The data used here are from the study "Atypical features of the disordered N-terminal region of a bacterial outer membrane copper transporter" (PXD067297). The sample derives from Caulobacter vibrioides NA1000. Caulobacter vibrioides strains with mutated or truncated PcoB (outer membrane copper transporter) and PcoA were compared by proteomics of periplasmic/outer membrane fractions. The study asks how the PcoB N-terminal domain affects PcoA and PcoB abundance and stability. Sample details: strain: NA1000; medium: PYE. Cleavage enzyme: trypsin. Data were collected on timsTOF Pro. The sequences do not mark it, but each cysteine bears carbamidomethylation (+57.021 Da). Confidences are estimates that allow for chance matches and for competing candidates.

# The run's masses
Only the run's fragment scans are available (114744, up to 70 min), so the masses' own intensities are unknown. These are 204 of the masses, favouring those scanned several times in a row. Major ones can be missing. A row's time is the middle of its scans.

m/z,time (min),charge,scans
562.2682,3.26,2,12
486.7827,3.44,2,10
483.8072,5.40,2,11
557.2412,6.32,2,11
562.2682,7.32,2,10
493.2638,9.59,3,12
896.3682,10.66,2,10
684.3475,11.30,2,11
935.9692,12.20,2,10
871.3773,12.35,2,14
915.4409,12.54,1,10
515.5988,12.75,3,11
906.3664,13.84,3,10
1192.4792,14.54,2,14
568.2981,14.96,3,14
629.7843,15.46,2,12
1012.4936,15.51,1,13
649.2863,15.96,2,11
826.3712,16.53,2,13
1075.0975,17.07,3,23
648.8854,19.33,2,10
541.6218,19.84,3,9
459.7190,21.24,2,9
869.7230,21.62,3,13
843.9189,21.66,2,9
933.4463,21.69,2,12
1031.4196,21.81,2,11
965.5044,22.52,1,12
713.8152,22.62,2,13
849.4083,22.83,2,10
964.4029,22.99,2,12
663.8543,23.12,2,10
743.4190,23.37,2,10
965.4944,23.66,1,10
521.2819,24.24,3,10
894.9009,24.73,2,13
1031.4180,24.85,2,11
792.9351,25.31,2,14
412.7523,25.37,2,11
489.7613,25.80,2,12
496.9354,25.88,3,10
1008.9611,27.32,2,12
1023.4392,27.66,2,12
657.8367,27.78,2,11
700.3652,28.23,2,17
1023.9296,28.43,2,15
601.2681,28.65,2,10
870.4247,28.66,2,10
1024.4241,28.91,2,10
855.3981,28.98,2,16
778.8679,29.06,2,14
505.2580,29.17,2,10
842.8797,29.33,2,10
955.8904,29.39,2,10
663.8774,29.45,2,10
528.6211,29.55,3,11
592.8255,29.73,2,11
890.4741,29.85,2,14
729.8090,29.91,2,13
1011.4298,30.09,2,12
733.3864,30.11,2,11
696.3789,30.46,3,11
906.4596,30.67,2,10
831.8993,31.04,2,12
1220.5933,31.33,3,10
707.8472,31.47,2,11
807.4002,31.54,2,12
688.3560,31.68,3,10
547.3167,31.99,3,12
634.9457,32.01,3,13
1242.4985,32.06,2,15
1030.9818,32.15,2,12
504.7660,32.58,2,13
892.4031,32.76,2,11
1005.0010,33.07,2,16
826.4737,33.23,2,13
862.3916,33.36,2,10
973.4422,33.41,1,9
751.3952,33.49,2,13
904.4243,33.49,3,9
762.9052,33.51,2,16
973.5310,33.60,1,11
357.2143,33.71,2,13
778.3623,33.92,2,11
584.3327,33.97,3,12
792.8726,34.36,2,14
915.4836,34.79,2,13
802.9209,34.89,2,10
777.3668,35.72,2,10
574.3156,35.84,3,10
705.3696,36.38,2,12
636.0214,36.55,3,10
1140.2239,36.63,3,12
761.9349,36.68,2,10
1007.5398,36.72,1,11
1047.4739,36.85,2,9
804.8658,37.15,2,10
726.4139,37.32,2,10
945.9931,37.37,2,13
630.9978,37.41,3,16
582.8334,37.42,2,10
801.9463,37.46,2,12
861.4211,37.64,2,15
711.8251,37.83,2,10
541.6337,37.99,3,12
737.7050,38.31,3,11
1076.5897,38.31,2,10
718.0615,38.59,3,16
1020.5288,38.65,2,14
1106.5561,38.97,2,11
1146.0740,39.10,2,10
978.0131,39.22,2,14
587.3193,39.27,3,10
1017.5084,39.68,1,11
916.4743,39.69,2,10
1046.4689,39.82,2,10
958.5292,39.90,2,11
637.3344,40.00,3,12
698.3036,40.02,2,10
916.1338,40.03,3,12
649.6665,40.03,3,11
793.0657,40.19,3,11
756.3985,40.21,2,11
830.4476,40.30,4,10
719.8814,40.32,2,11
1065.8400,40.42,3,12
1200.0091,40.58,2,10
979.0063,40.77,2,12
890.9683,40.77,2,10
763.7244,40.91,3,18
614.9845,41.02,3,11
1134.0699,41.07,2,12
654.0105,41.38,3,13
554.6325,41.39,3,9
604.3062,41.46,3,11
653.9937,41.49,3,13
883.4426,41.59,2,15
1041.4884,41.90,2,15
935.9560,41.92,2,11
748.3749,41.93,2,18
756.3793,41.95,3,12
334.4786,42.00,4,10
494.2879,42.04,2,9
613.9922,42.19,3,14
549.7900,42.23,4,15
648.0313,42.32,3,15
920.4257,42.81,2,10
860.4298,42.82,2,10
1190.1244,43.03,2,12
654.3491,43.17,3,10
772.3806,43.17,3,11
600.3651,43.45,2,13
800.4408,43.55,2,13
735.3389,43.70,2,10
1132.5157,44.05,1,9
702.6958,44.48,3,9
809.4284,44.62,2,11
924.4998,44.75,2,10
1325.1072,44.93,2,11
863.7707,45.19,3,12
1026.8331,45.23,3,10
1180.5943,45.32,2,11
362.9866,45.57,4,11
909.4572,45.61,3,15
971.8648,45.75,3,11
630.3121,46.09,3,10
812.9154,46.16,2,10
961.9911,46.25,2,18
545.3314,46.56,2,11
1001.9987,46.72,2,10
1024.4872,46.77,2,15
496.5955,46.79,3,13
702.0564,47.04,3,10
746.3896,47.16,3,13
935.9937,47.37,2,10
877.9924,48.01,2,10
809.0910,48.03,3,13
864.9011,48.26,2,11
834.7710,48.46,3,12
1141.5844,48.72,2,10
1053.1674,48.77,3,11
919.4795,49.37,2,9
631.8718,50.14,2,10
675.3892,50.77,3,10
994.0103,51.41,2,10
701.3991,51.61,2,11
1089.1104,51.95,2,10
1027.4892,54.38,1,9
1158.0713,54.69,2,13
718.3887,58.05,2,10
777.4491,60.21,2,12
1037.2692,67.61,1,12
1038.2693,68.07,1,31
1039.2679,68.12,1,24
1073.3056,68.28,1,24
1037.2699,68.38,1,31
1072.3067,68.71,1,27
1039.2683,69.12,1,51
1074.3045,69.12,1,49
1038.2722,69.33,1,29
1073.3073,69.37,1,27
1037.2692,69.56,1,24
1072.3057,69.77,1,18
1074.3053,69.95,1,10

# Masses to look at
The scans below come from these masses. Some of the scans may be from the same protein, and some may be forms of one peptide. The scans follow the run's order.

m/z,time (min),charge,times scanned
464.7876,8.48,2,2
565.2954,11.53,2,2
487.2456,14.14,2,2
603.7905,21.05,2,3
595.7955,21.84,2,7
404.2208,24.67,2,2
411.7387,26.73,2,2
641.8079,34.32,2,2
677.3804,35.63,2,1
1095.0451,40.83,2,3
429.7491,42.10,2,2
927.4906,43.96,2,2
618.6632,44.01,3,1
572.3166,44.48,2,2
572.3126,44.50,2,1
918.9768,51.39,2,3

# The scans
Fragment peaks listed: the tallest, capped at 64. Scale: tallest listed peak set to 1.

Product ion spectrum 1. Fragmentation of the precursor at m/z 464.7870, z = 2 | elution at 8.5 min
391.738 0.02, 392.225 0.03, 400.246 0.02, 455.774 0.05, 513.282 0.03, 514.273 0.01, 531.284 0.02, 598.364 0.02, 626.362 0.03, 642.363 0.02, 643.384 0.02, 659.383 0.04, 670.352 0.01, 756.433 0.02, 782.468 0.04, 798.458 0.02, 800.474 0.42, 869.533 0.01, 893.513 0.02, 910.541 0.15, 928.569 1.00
Annotation: 391.74 (b6++) | 513.28 (b4+) | 626.36 (b5+) | 642.36 (y5-NH3+) | 659.38 (y5+) | 782.47 (b6+) | 798.46 (y6-NH3+) | 928.57 (prec+)
Interpretation: LRENLRK
Probability: 0.90
Not ruled out: none found
Protein: Protein-export membrane protein SecF (secF, A0A0H3C9F6)

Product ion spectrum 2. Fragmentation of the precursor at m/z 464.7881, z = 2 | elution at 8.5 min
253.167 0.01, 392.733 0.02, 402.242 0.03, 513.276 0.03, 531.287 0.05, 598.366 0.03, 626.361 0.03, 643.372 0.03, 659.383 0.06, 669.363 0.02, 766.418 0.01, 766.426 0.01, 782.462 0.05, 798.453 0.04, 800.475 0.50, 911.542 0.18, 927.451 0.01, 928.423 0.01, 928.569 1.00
Same precursor as scan 1 and at about the same time. The peaks in common include that scan's b4+, b5+, b6+ and y5+.
Annotation: 253.17 (b2-NH3+) | 513.28 (b4+) | 598.37 (a5+) | 626.36 (b5+) | 659.38 (y5+) | 782.46 (b6+) | 798.45 (y6-NH3+) | 928.57 (prec+)
Interpretation: LRENLRK
Probability: 0.90
Not ruled out: none found
Protein: Protein-export membrane protein SecF (secF, A0A0H3C9F6)

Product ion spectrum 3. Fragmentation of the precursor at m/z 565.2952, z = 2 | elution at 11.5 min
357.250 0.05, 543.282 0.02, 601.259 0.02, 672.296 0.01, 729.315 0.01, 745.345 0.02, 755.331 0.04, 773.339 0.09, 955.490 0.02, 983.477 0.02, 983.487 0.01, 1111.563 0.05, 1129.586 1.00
Annotation: 357.25 (y3+) | 601.26 (b5+) | 672.30 (b6+) | 745.35 (a7+) | 755.33 (b7-H2O+) | 773.34 (b7+) | 955.49 (a9+) | 983.48 (b9+) | 1129.59 (prec+)
Interpretation: RGEEEATPIK
Probability: 0.90
Not ruled out: none found
Protein: Protein-export membrane protein SecF (secF, A0A0H3C9F6)

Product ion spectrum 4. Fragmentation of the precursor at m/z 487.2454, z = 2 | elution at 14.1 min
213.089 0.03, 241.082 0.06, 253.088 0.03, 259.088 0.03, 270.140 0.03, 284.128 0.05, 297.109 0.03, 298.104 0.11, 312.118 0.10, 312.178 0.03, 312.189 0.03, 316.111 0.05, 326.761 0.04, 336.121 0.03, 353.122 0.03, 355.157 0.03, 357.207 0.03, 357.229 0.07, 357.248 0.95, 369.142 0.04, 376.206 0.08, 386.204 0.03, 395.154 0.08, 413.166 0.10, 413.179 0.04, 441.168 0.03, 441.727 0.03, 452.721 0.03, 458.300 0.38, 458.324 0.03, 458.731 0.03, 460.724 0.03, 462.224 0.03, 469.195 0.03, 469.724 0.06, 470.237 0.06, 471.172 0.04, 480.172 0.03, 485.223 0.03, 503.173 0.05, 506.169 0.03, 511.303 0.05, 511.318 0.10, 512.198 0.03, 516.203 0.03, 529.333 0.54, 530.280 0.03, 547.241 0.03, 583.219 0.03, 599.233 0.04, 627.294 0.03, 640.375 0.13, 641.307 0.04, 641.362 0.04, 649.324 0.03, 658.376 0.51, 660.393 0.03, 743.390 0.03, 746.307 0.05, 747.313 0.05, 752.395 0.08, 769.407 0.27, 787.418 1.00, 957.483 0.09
Annotation: 298.10 (b3-H2O+) | 312.19 (int(TPI)) | 316.11 (b3+) | 357.25 (y3+) | 458.30 (y4+) | 458.73 (y8++) | 511.32 (y5-H2O+) | 516.20 (b5+) | 529.33 (y5+) | 599.23 (b6-H2O+) | 640.38 (y6-H2O+) | 641.36 (y6-NH3+) | 658.38 (y6+) | 769.41 (y7-H2O+) | 787.42 (y7+)
Interpretation: GEEEATPIK
Probability: 0.99
Not ruled out: none found
Protein: Protein-export membrane protein SecF (secF, A0A0H3C9F6)

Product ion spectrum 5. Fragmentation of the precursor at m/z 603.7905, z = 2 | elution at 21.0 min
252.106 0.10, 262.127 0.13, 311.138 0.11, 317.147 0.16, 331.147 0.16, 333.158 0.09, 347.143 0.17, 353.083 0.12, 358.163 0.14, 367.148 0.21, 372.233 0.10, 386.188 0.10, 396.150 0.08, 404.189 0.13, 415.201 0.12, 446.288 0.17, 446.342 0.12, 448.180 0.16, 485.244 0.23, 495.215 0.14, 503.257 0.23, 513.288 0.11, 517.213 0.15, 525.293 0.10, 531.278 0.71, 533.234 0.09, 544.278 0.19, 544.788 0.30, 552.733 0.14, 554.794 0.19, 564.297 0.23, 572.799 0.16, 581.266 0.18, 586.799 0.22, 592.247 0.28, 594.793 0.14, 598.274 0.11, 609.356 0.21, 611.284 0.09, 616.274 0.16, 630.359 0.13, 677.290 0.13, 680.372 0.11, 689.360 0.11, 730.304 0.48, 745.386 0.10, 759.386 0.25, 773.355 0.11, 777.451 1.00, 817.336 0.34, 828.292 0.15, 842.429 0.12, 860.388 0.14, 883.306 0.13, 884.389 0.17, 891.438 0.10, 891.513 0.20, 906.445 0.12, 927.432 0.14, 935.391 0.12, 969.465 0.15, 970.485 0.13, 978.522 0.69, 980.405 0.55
Annotation: 448.18 (b5+) | 503.26 (y9++) | 513.29 (y5-H2O+) | 594.79 (prec-H2O++) | 630.36 (y6+) | 759.39 (y7+) | 906.45 (y8+)
Interpretation: GGSVM[+15.9949]EVSTAPR
Probability: 0.90
Not ruled out: none found
Protein: Protein-export membrane protein SecF (secF, A0A0H3C9F6)

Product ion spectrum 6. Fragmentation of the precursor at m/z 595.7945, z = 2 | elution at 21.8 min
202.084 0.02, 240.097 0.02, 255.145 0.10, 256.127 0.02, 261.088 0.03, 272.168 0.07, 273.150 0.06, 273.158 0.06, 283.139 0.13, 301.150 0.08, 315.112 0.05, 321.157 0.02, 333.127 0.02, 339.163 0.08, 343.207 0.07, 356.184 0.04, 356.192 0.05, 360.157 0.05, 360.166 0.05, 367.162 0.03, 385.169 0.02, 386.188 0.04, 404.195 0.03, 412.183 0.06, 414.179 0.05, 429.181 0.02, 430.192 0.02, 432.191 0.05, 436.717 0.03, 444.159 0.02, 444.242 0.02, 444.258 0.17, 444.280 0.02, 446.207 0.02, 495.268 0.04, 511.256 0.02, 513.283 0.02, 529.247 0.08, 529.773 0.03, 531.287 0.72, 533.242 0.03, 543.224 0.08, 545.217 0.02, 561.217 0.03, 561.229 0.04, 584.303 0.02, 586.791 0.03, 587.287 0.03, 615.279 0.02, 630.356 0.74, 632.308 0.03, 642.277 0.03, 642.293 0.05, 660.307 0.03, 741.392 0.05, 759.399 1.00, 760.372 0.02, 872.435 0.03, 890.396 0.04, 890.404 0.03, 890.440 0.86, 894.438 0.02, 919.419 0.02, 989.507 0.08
Relative to scan 5, this peptide measures about 15.99 Da lighter. Recurring here: scan 5's y6+ and y7+. Moved by the same mass: scan 5's b5+ to 432.19, y8+ to 890.44.
Annotation: 202.08 (b3+) | 255.15 (y2-NH3+) | 261.09 (int(ME)) | 272.17 (y2+) | 273.16 (a4+) | 283.14 (b4-H2O+) | 301.15 (b4+) | 343.21 (y3+) | 360.16 (int(VME)) | 404.20 (a5+) | 414.18 (b5-H2O+) | 432.19 (b5+) | 436.72 (y8-H2O++) | 444.26 (y4+) | 513.28 (y5-H2O+) | 529.77 (y10-H2O++) | 531.29 (y5+) | 533.24 (a6+) | 543.22 (b6-H2O+) | 561.23 (b6+) | 586.79 (prec-H2O++) | 587.29 (prec-NH3++) | 630.36 (y6+) | 632.31 (a7+) | 642.29 (b7-H2O+) | 660.31 (b7+) | 741.39 (y7-H2O+) | 759.40 (y7+) | 872.44 (y8-H2O+) | 890.44 (y8+) | 919.42 (b10+) | 989.51 (y9+)
Interpretation: GGSVMEVSTAPR
Probability: 0.99
Not ruled out: none found
Protein: Protein-export membrane protein SecF (secF, A0A0H3C9F6)

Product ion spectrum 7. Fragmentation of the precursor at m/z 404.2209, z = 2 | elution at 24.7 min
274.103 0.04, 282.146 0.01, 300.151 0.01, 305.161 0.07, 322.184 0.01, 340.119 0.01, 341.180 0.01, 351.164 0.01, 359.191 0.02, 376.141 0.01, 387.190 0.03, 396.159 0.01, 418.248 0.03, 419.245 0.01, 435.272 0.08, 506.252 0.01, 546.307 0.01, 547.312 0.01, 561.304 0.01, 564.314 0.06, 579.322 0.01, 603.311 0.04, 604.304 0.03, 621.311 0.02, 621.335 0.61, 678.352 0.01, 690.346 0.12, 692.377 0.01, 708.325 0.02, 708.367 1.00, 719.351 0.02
Annotation: 274.10 (int(SGE)) | 305.16 (y2-NH3+) | 322.18 (y2+) | 387.19 (int(SGEL)) | 418.25 (y3-NH3+) | 435.27 (y3+) | 546.31 (y4-H2O+) | 564.31 (y4+) | 604.30 (y5-NH3+) | 621.34 (y5+) | 708.37 (y6+)
Interpretation: VSGELFR
Probability: 0.99
Not ruled out: none found
Protein: Protein-export membrane protein SecF (secF, A0A0H3C9F6)

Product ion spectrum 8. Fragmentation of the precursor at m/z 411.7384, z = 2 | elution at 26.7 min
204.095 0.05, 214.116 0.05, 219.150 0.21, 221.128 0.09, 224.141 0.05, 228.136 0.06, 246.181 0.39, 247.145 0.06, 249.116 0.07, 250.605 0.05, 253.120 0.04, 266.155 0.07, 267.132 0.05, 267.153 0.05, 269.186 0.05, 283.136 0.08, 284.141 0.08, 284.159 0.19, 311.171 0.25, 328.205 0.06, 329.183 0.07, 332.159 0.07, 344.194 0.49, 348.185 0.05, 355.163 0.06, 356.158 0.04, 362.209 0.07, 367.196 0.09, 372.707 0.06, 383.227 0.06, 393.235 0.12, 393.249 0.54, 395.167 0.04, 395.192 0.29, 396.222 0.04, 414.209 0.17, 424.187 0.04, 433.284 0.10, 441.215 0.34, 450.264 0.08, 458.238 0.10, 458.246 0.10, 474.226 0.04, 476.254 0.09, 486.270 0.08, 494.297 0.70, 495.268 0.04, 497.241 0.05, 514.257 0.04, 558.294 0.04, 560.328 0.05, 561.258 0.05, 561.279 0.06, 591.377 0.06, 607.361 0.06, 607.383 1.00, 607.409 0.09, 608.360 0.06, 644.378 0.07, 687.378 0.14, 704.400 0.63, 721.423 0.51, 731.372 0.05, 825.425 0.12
Annotation: 219.15 (int(FV-CO)) | 228.14 (int(NL)) | 246.18 (y2+) | 247.15 (int(FV)) | 311.17 (b3-H2O+) | 329.18 (b3+) | 344.19 (int(LTF-H2O)) | 362.21 (int(LTF)) | 393.25 (y3+) | 494.30 (y4+) | 607.38 (y5+) | 704.40 (y6-NH3+) | 721.42 (y6+)
Interpretation: TNLTFVK
Probability: 0.99
Not ruled out: none found
Protein: Protein-export membrane protein SecF (secF, A0A0H3C9F6)

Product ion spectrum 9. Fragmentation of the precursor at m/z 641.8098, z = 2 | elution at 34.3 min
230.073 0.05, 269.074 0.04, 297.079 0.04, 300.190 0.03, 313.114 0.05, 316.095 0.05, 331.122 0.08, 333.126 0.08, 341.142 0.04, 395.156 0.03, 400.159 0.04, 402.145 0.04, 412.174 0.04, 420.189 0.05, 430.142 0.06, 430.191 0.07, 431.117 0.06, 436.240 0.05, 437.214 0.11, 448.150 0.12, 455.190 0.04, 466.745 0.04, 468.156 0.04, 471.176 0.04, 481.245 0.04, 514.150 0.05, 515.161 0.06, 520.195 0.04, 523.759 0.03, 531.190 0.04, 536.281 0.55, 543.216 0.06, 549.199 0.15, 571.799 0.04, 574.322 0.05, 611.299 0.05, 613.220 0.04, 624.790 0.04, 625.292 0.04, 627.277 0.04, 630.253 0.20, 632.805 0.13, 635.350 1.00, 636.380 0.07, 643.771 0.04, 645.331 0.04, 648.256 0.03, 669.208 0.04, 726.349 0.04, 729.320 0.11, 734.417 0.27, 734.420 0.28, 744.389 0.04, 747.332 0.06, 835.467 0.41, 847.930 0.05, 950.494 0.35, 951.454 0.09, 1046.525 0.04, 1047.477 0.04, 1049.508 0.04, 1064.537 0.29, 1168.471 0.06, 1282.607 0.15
Annotation: 300.19 (int(TVV)) | 313.11 (int(NDT-H2O)) | 316.10 (b3-NH3+) | 331.12 (int(NDT)) | 333.13 (b3+) | 420.19 (y3-NH3+) | 430.14 (b4-H2O+) | 430.19 (int(NDTV)) | 437.21 (y3+) | 448.15 (b4+) | 466.75 (y8-H2O++) | 531.19 (b5-H2O+) | 536.28 (y4+) | 549.20 (b5+) | 630.25 (b6-H2O+) | 632.81 (prec-H2O++) | 635.35 (y5+) | 729.32 (b7-H2O+) | 734.42 (y6+) | 747.33 (b7+) | 835.47 (y7+) | 950.49 (y8+) | 1046.53 (y9-H2O+) | 1064.54 (y9+) | 1282.61 (prec+)
Interpretation: SMNDTVVVFDR
Probability: 0.99
Not ruled out: none found
Protein: Protein-export membrane protein SecF (secF, A0A0H3C9F6)

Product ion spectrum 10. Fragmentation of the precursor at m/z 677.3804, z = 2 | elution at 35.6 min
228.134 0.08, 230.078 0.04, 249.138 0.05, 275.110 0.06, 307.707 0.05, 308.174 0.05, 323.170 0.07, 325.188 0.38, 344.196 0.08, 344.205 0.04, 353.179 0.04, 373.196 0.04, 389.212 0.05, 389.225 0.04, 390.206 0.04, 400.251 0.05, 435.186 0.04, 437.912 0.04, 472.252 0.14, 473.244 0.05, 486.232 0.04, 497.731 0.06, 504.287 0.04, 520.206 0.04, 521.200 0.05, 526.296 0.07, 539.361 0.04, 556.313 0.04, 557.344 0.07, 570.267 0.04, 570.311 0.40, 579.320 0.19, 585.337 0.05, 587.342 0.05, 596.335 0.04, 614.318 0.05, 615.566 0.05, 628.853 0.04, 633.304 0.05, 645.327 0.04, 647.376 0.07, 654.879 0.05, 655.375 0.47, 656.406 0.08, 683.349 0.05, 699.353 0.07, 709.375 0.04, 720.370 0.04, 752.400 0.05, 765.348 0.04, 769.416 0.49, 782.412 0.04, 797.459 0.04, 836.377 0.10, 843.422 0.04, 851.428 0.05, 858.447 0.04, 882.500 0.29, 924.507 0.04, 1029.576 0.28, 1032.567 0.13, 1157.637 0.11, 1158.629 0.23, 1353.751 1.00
Annotation: 228.13 (int(VQ)) | 325.19 (b3+) | 400.25 (y4+) | 472.25 (b4+) | 557.34 (a5+) | 570.31 (y11-H2O++) | 579.32 (y11++) | 585.34 (b5+) | 628.85 (y12++) | 655.38 (y7+) | 752.40 (y8-NH3+) | 769.42 (y8+) | 882.50 (y9+) | 1029.58 (y10+) | 1157.64 (y11+) | 1353.75 (prec+)
Interpretation: PVQFINPSAVGPK
Probability: 0.99
Not ruled out: none found
Protein: Protein-export membrane protein SecF (secF, A0A0H3C9F6)

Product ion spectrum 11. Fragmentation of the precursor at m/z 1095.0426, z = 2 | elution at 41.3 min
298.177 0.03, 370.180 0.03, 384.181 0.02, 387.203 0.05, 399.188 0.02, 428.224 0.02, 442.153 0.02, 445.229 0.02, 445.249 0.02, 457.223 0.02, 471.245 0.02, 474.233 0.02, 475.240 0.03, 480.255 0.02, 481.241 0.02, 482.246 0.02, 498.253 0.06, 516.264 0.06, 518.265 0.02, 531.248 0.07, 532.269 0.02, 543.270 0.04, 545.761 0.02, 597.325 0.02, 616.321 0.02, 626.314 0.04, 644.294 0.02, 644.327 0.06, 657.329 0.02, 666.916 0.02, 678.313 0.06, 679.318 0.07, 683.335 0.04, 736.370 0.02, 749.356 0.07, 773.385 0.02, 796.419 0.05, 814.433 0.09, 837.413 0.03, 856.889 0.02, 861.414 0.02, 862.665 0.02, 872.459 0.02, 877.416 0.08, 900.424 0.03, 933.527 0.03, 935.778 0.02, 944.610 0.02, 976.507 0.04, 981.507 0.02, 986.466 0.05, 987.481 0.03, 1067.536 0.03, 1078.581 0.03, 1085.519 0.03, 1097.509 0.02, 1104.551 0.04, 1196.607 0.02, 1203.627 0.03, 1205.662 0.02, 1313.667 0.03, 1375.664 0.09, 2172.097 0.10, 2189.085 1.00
Annotation: 298.18 (b3-H2O+) | 387.20 (y3+) | 445.23 (b4+) | 474.23 (y4+) | 498.25 (b5-H2O+) | 516.26 (b5+) | 531.25 (y5+) | 626.31 (b6-H2O+) | 644.33 (b6+) | 678.31 (y6+) | 679.32 (y13-H2O++) | 683.34 (b7-H2O+) | 736.37 (y14-NH3++) | 749.36 (y7+) | 773.39 (y15++) | 796.42 (b8-H2O+) | 814.43 (b8+) | 837.41 (y16++) | 877.42 (y8+) | 986.47 (b10+) | 1067.54 (b11-H2O+) | 1104.55 (y10+) | 1203.63 (y11+) | 1375.66 (y13+) | 2189.09 (prec+)
Interpretation: TTLEAQGLGDVQVQAFGSPDR
Probability: 0.99
Not ruled out: none found
Protein: Protein-export membrane protein SecF (secF, A0A0H3C9F6)

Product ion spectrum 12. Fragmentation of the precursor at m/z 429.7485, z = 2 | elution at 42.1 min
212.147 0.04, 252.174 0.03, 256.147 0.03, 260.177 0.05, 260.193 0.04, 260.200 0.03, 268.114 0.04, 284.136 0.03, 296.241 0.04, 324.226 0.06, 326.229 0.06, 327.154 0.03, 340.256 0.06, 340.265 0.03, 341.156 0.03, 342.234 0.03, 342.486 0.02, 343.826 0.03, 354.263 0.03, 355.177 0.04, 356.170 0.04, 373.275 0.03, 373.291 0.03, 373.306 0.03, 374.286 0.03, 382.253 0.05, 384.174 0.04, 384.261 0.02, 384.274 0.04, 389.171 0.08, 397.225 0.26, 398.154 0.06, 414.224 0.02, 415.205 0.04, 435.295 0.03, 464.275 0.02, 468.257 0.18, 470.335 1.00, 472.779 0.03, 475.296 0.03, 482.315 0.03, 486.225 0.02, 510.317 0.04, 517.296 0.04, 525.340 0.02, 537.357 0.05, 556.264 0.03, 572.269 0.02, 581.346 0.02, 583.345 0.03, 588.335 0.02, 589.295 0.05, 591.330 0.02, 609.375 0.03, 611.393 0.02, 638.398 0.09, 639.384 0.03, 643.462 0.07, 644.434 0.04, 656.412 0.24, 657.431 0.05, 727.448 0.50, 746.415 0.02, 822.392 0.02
Annotation: 260.20 (y2+) | 324.23 (int(PLI)) | 355.18 (int(AWP)) | 373.28 (y3+) | 389.17 (b3+) | 397.23 (int(WPL)) | 470.34 (y4+) | 486.23 (b4+) | 639.38 (y5-NH3+) | 656.41 (y5+) | 727.45 (y6+)
Interpretation: MAWPLIK
Probability: 0.99
Not ruled out: none found
Protein: Protein-export membrane protein SecF (secF, A0A0H3C9F6)

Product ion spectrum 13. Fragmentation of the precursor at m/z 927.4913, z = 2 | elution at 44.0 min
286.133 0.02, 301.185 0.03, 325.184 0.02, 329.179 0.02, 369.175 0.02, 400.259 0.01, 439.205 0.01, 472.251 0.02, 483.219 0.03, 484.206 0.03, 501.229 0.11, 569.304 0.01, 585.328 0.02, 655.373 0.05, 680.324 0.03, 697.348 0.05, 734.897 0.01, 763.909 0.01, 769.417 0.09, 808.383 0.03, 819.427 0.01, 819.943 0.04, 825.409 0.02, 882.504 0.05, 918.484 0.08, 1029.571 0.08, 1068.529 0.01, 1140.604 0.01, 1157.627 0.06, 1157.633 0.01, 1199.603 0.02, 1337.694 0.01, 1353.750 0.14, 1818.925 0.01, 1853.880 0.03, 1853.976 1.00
Compared with scan 10, this peptide measures about 500.22 Da heavier. Recurring here: scan 10's y4+, y7+, y8+, y9+, y10+ and y11+. Moved by the same mass: scan 10's b3+ to 825.41 (b8+ here).
Annotation: 301.19 (y3+) | 325.18 (int(PVQ)) | 329.18 (b3+) | 369.18 (b4-NH3+) | 400.26 (y4+) | 472.25 (int(PVQF)) | 483.22 (b5-H2O+) | 484.21 (b5-NH3+) | 501.23 (b5+) | 655.37 (y7+) | 680.32 (b7-NH3+) | 697.35 (b7+) | 734.90 (y14++) | 769.42 (y8+) | 808.38 (b8-NH3+) | 819.94 (y16++) | 825.41 (b8+) | 882.50 (y9+) | 918.48 (prec-H2O++) | 1029.57 (y10+) | 1068.53 (b10-NH3+) | 1140.60 (y11-NH3+) | 1157.63 (y11+) | 1199.60 (b11+) | 1353.75 (y13+) | 1853.98 (prec+)
Interpretation: QSLGDPVQFINPSAVGPK
Probability: 0.99
Not ruled out: none found
Protein: Protein-export membrane protein SecF (secF, A0A0H3C9F6)

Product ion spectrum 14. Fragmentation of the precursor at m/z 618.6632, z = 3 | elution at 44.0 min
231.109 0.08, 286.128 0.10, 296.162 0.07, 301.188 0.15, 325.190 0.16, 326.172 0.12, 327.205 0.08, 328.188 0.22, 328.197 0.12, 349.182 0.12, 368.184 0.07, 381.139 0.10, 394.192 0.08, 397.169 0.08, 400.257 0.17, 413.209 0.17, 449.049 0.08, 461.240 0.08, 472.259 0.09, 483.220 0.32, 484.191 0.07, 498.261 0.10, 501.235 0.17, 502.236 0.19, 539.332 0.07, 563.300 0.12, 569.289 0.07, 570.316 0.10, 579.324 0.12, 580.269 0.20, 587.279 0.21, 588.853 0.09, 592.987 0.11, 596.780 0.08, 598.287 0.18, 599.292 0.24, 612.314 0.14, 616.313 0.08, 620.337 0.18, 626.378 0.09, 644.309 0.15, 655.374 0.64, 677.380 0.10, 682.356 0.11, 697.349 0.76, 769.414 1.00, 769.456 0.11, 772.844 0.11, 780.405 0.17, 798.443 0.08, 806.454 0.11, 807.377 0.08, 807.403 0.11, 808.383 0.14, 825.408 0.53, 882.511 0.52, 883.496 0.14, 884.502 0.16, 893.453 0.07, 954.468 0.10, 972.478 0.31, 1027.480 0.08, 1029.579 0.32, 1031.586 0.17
The same neutral mass as scan 13, in a different charge state and at about the same time. Recurring here: that scan's b7+, b8+, y3+, y4+, y7+, y8+, y9+ and y10+.
Annotation: 301.19 (y3+) | 325.19 (int(PVQ)) | 328.19 (y7++) | 400.26 (y4+) | 472.26 (int(PVQF)) | 483.22 (b5-H2O+) | 501.24 (b5+) | 570.32 (y11-H2O++) | 579.32 (y11++) | 580.27 (b6-H2O+) | 598.29 (b6+) | 620.34 (y12-NH3++) | 655.37 (y7+) | 677.38 (y13++) | 697.35 (b7+) | 769.41 (y8+) | 807.40 (b8-H2O+) | 808.38 (b8-NH3+) | 825.41 (b8+) | 882.51 (y9+) | 954.47 (b9-H2O+) | 972.48 (b9+) | 1029.58 (y10+)
Interpretation: QSLGDPVQFINPSAVGPK
Probability: 0.99
Not ruled out: none found
Protein: Protein-export membrane protein SecF (secF, A0A0H3C9F6)

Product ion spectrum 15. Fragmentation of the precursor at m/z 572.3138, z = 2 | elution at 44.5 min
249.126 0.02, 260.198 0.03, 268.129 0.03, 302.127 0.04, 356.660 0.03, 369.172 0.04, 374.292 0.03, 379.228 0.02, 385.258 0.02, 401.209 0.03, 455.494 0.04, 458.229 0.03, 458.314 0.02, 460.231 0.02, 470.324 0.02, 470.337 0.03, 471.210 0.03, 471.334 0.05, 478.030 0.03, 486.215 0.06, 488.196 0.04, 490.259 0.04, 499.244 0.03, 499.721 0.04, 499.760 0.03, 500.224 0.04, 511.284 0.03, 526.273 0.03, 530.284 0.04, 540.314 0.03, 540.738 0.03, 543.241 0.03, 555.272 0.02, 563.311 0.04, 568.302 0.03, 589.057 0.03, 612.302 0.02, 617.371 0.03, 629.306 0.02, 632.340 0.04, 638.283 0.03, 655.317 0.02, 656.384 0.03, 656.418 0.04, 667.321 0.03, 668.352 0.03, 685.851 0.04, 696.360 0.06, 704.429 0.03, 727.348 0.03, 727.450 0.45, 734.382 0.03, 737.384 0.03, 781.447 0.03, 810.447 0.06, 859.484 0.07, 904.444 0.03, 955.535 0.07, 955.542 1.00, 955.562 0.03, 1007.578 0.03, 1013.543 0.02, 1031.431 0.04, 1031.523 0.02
Compared with scan 12, the neutral mass is about 285.13 Da heavier. Recurring here: scan 12's y2+, y4+, y5+ and y6+.
Annotation: 260.20 (y2+) | 268.13 (b3-H2O+) | 470.34 (y4+) | 486.22 (int(PMAW)) | 563.31 (prec-H2O++) | 656.42 (y5+) | 696.36 (int(PMAWPL)) | 727.45 (y6+) | 955.54 (y8+)
Interpretation: STPMAWPLIK
Probability: 0.95
Not ruled out: none found
Protein: Protein-export membrane protein SecF (secF, A0A0H3C9F6)

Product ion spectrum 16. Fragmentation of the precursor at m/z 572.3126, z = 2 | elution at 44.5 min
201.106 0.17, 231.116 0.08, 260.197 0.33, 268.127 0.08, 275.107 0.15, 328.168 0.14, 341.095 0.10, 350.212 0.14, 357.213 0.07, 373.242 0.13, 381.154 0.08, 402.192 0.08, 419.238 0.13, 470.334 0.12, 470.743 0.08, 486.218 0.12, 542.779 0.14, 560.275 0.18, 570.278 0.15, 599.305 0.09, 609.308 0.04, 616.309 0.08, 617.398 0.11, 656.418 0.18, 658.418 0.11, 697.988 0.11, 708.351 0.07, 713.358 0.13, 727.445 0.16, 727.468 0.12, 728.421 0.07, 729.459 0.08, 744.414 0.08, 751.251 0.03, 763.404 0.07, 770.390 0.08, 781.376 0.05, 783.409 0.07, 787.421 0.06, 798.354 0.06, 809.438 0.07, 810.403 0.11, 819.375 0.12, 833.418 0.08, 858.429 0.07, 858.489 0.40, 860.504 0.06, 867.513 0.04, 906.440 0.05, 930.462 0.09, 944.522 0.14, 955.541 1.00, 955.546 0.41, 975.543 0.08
The same precursor as scan 15 and at about the same time. Recurring here: that scan's y2+, y4+, y5+, y6+ and y8+.
Annotation: 260.20 (y2+) | 268.13 (b3-H2O+) | 470.33 (y4+) | 486.22 (int(PMAW)) | 656.42 (y5+) | 727.45 (y6+) | 858.49 (y7+) | 955.54 (y8+)
Interpretation: STPMAWPLIK
Probability: 0.99
Not ruled out: none found
Protein: Protein-export membrane protein SecF (secF, A0A0H3C9F6)

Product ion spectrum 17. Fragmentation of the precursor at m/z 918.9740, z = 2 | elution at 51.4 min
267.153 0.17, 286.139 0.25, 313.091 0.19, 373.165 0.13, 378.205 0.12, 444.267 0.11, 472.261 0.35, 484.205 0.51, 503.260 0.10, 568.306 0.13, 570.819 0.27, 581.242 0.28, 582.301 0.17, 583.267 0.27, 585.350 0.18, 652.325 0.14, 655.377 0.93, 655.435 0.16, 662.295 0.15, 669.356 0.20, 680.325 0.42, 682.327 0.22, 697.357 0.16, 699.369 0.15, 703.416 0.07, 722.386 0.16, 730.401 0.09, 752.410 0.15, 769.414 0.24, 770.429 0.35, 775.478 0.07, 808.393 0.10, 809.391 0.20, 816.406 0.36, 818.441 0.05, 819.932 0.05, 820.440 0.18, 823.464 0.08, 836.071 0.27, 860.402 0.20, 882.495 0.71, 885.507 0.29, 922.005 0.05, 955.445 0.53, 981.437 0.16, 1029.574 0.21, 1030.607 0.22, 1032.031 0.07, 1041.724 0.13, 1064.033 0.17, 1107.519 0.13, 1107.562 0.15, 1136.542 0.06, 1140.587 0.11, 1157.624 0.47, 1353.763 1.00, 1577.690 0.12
Against scan 14, this peptide measures about 17.03 Da lighter. The peaks in common include that scan's y7+, y8+, y9+ and y10+. Moved by the same mass: that scan's b5+ to 484.21, b7+ to 680.33, b9+ to 955.45.
Annotation: 286.14 (int(LGD)) | 484.21 (b5+) | 503.26 (int(QFIN)) | 652.33 (a7+) | 655.38 (y7+) | 680.33 (b7+) | 769.41 (y8+) | 808.39 (b8+) | 819.93 (y16++) | 882.50 (y9+) | 955.45 (b9+) | 1029.57 (y10+) | 1140.59 (y11-NH3+) | 1157.62 (y11+) | 1353.76 (y13+)
Interpretation: [-17.0265]-QSLGDPVQFINPSAVGPK
Probability: 0.90
Not ruled out: none found
Protein: Protein-export membrane protein SecF (secF, A0A0H3C9F6)

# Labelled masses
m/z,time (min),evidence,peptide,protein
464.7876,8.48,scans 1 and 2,LRENLRK,secF
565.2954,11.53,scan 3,RGEEEATPIK,secF
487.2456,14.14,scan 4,GEEEATPIK,secF
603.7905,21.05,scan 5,GGSVM[+15.9949]EVSTAPR,secF
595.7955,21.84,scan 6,GGSVMEVSTAPR,secF
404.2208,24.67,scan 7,VSGELFR,secF
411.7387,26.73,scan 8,TNLTFVK,secF
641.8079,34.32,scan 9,SMNDTVVVFDR,secF
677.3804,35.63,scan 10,PVQFINPSAVGPK,secF
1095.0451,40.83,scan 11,TTLEAQGLGDVQVQAFGSPDR,secF
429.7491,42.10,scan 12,MAWPLIK,secF
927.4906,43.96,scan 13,QSLGDPVQFINPSAVGPK,secF
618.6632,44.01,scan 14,QSLGDPVQFINPSAVGPK,secF
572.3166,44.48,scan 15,STPMAWPLIK,secF
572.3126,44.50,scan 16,STPMAWPLIK,secF
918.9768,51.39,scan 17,[-17.0265]-QSLGDPVQFINPSAVGPK,secF

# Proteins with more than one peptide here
- Scans 1, 2, 3, 4, 5, 6, 7, 8, 9, 10, 11, 12, 13, 14, 15, 16 and 17: 12 peptides of Protein-export membrane protein SecF (secF, A0A0H3C9F6). These scans cover residues 2-11, 17-23, 56-67, 76-96, 122-146, 212-229 and 305-314 of its 321 residues.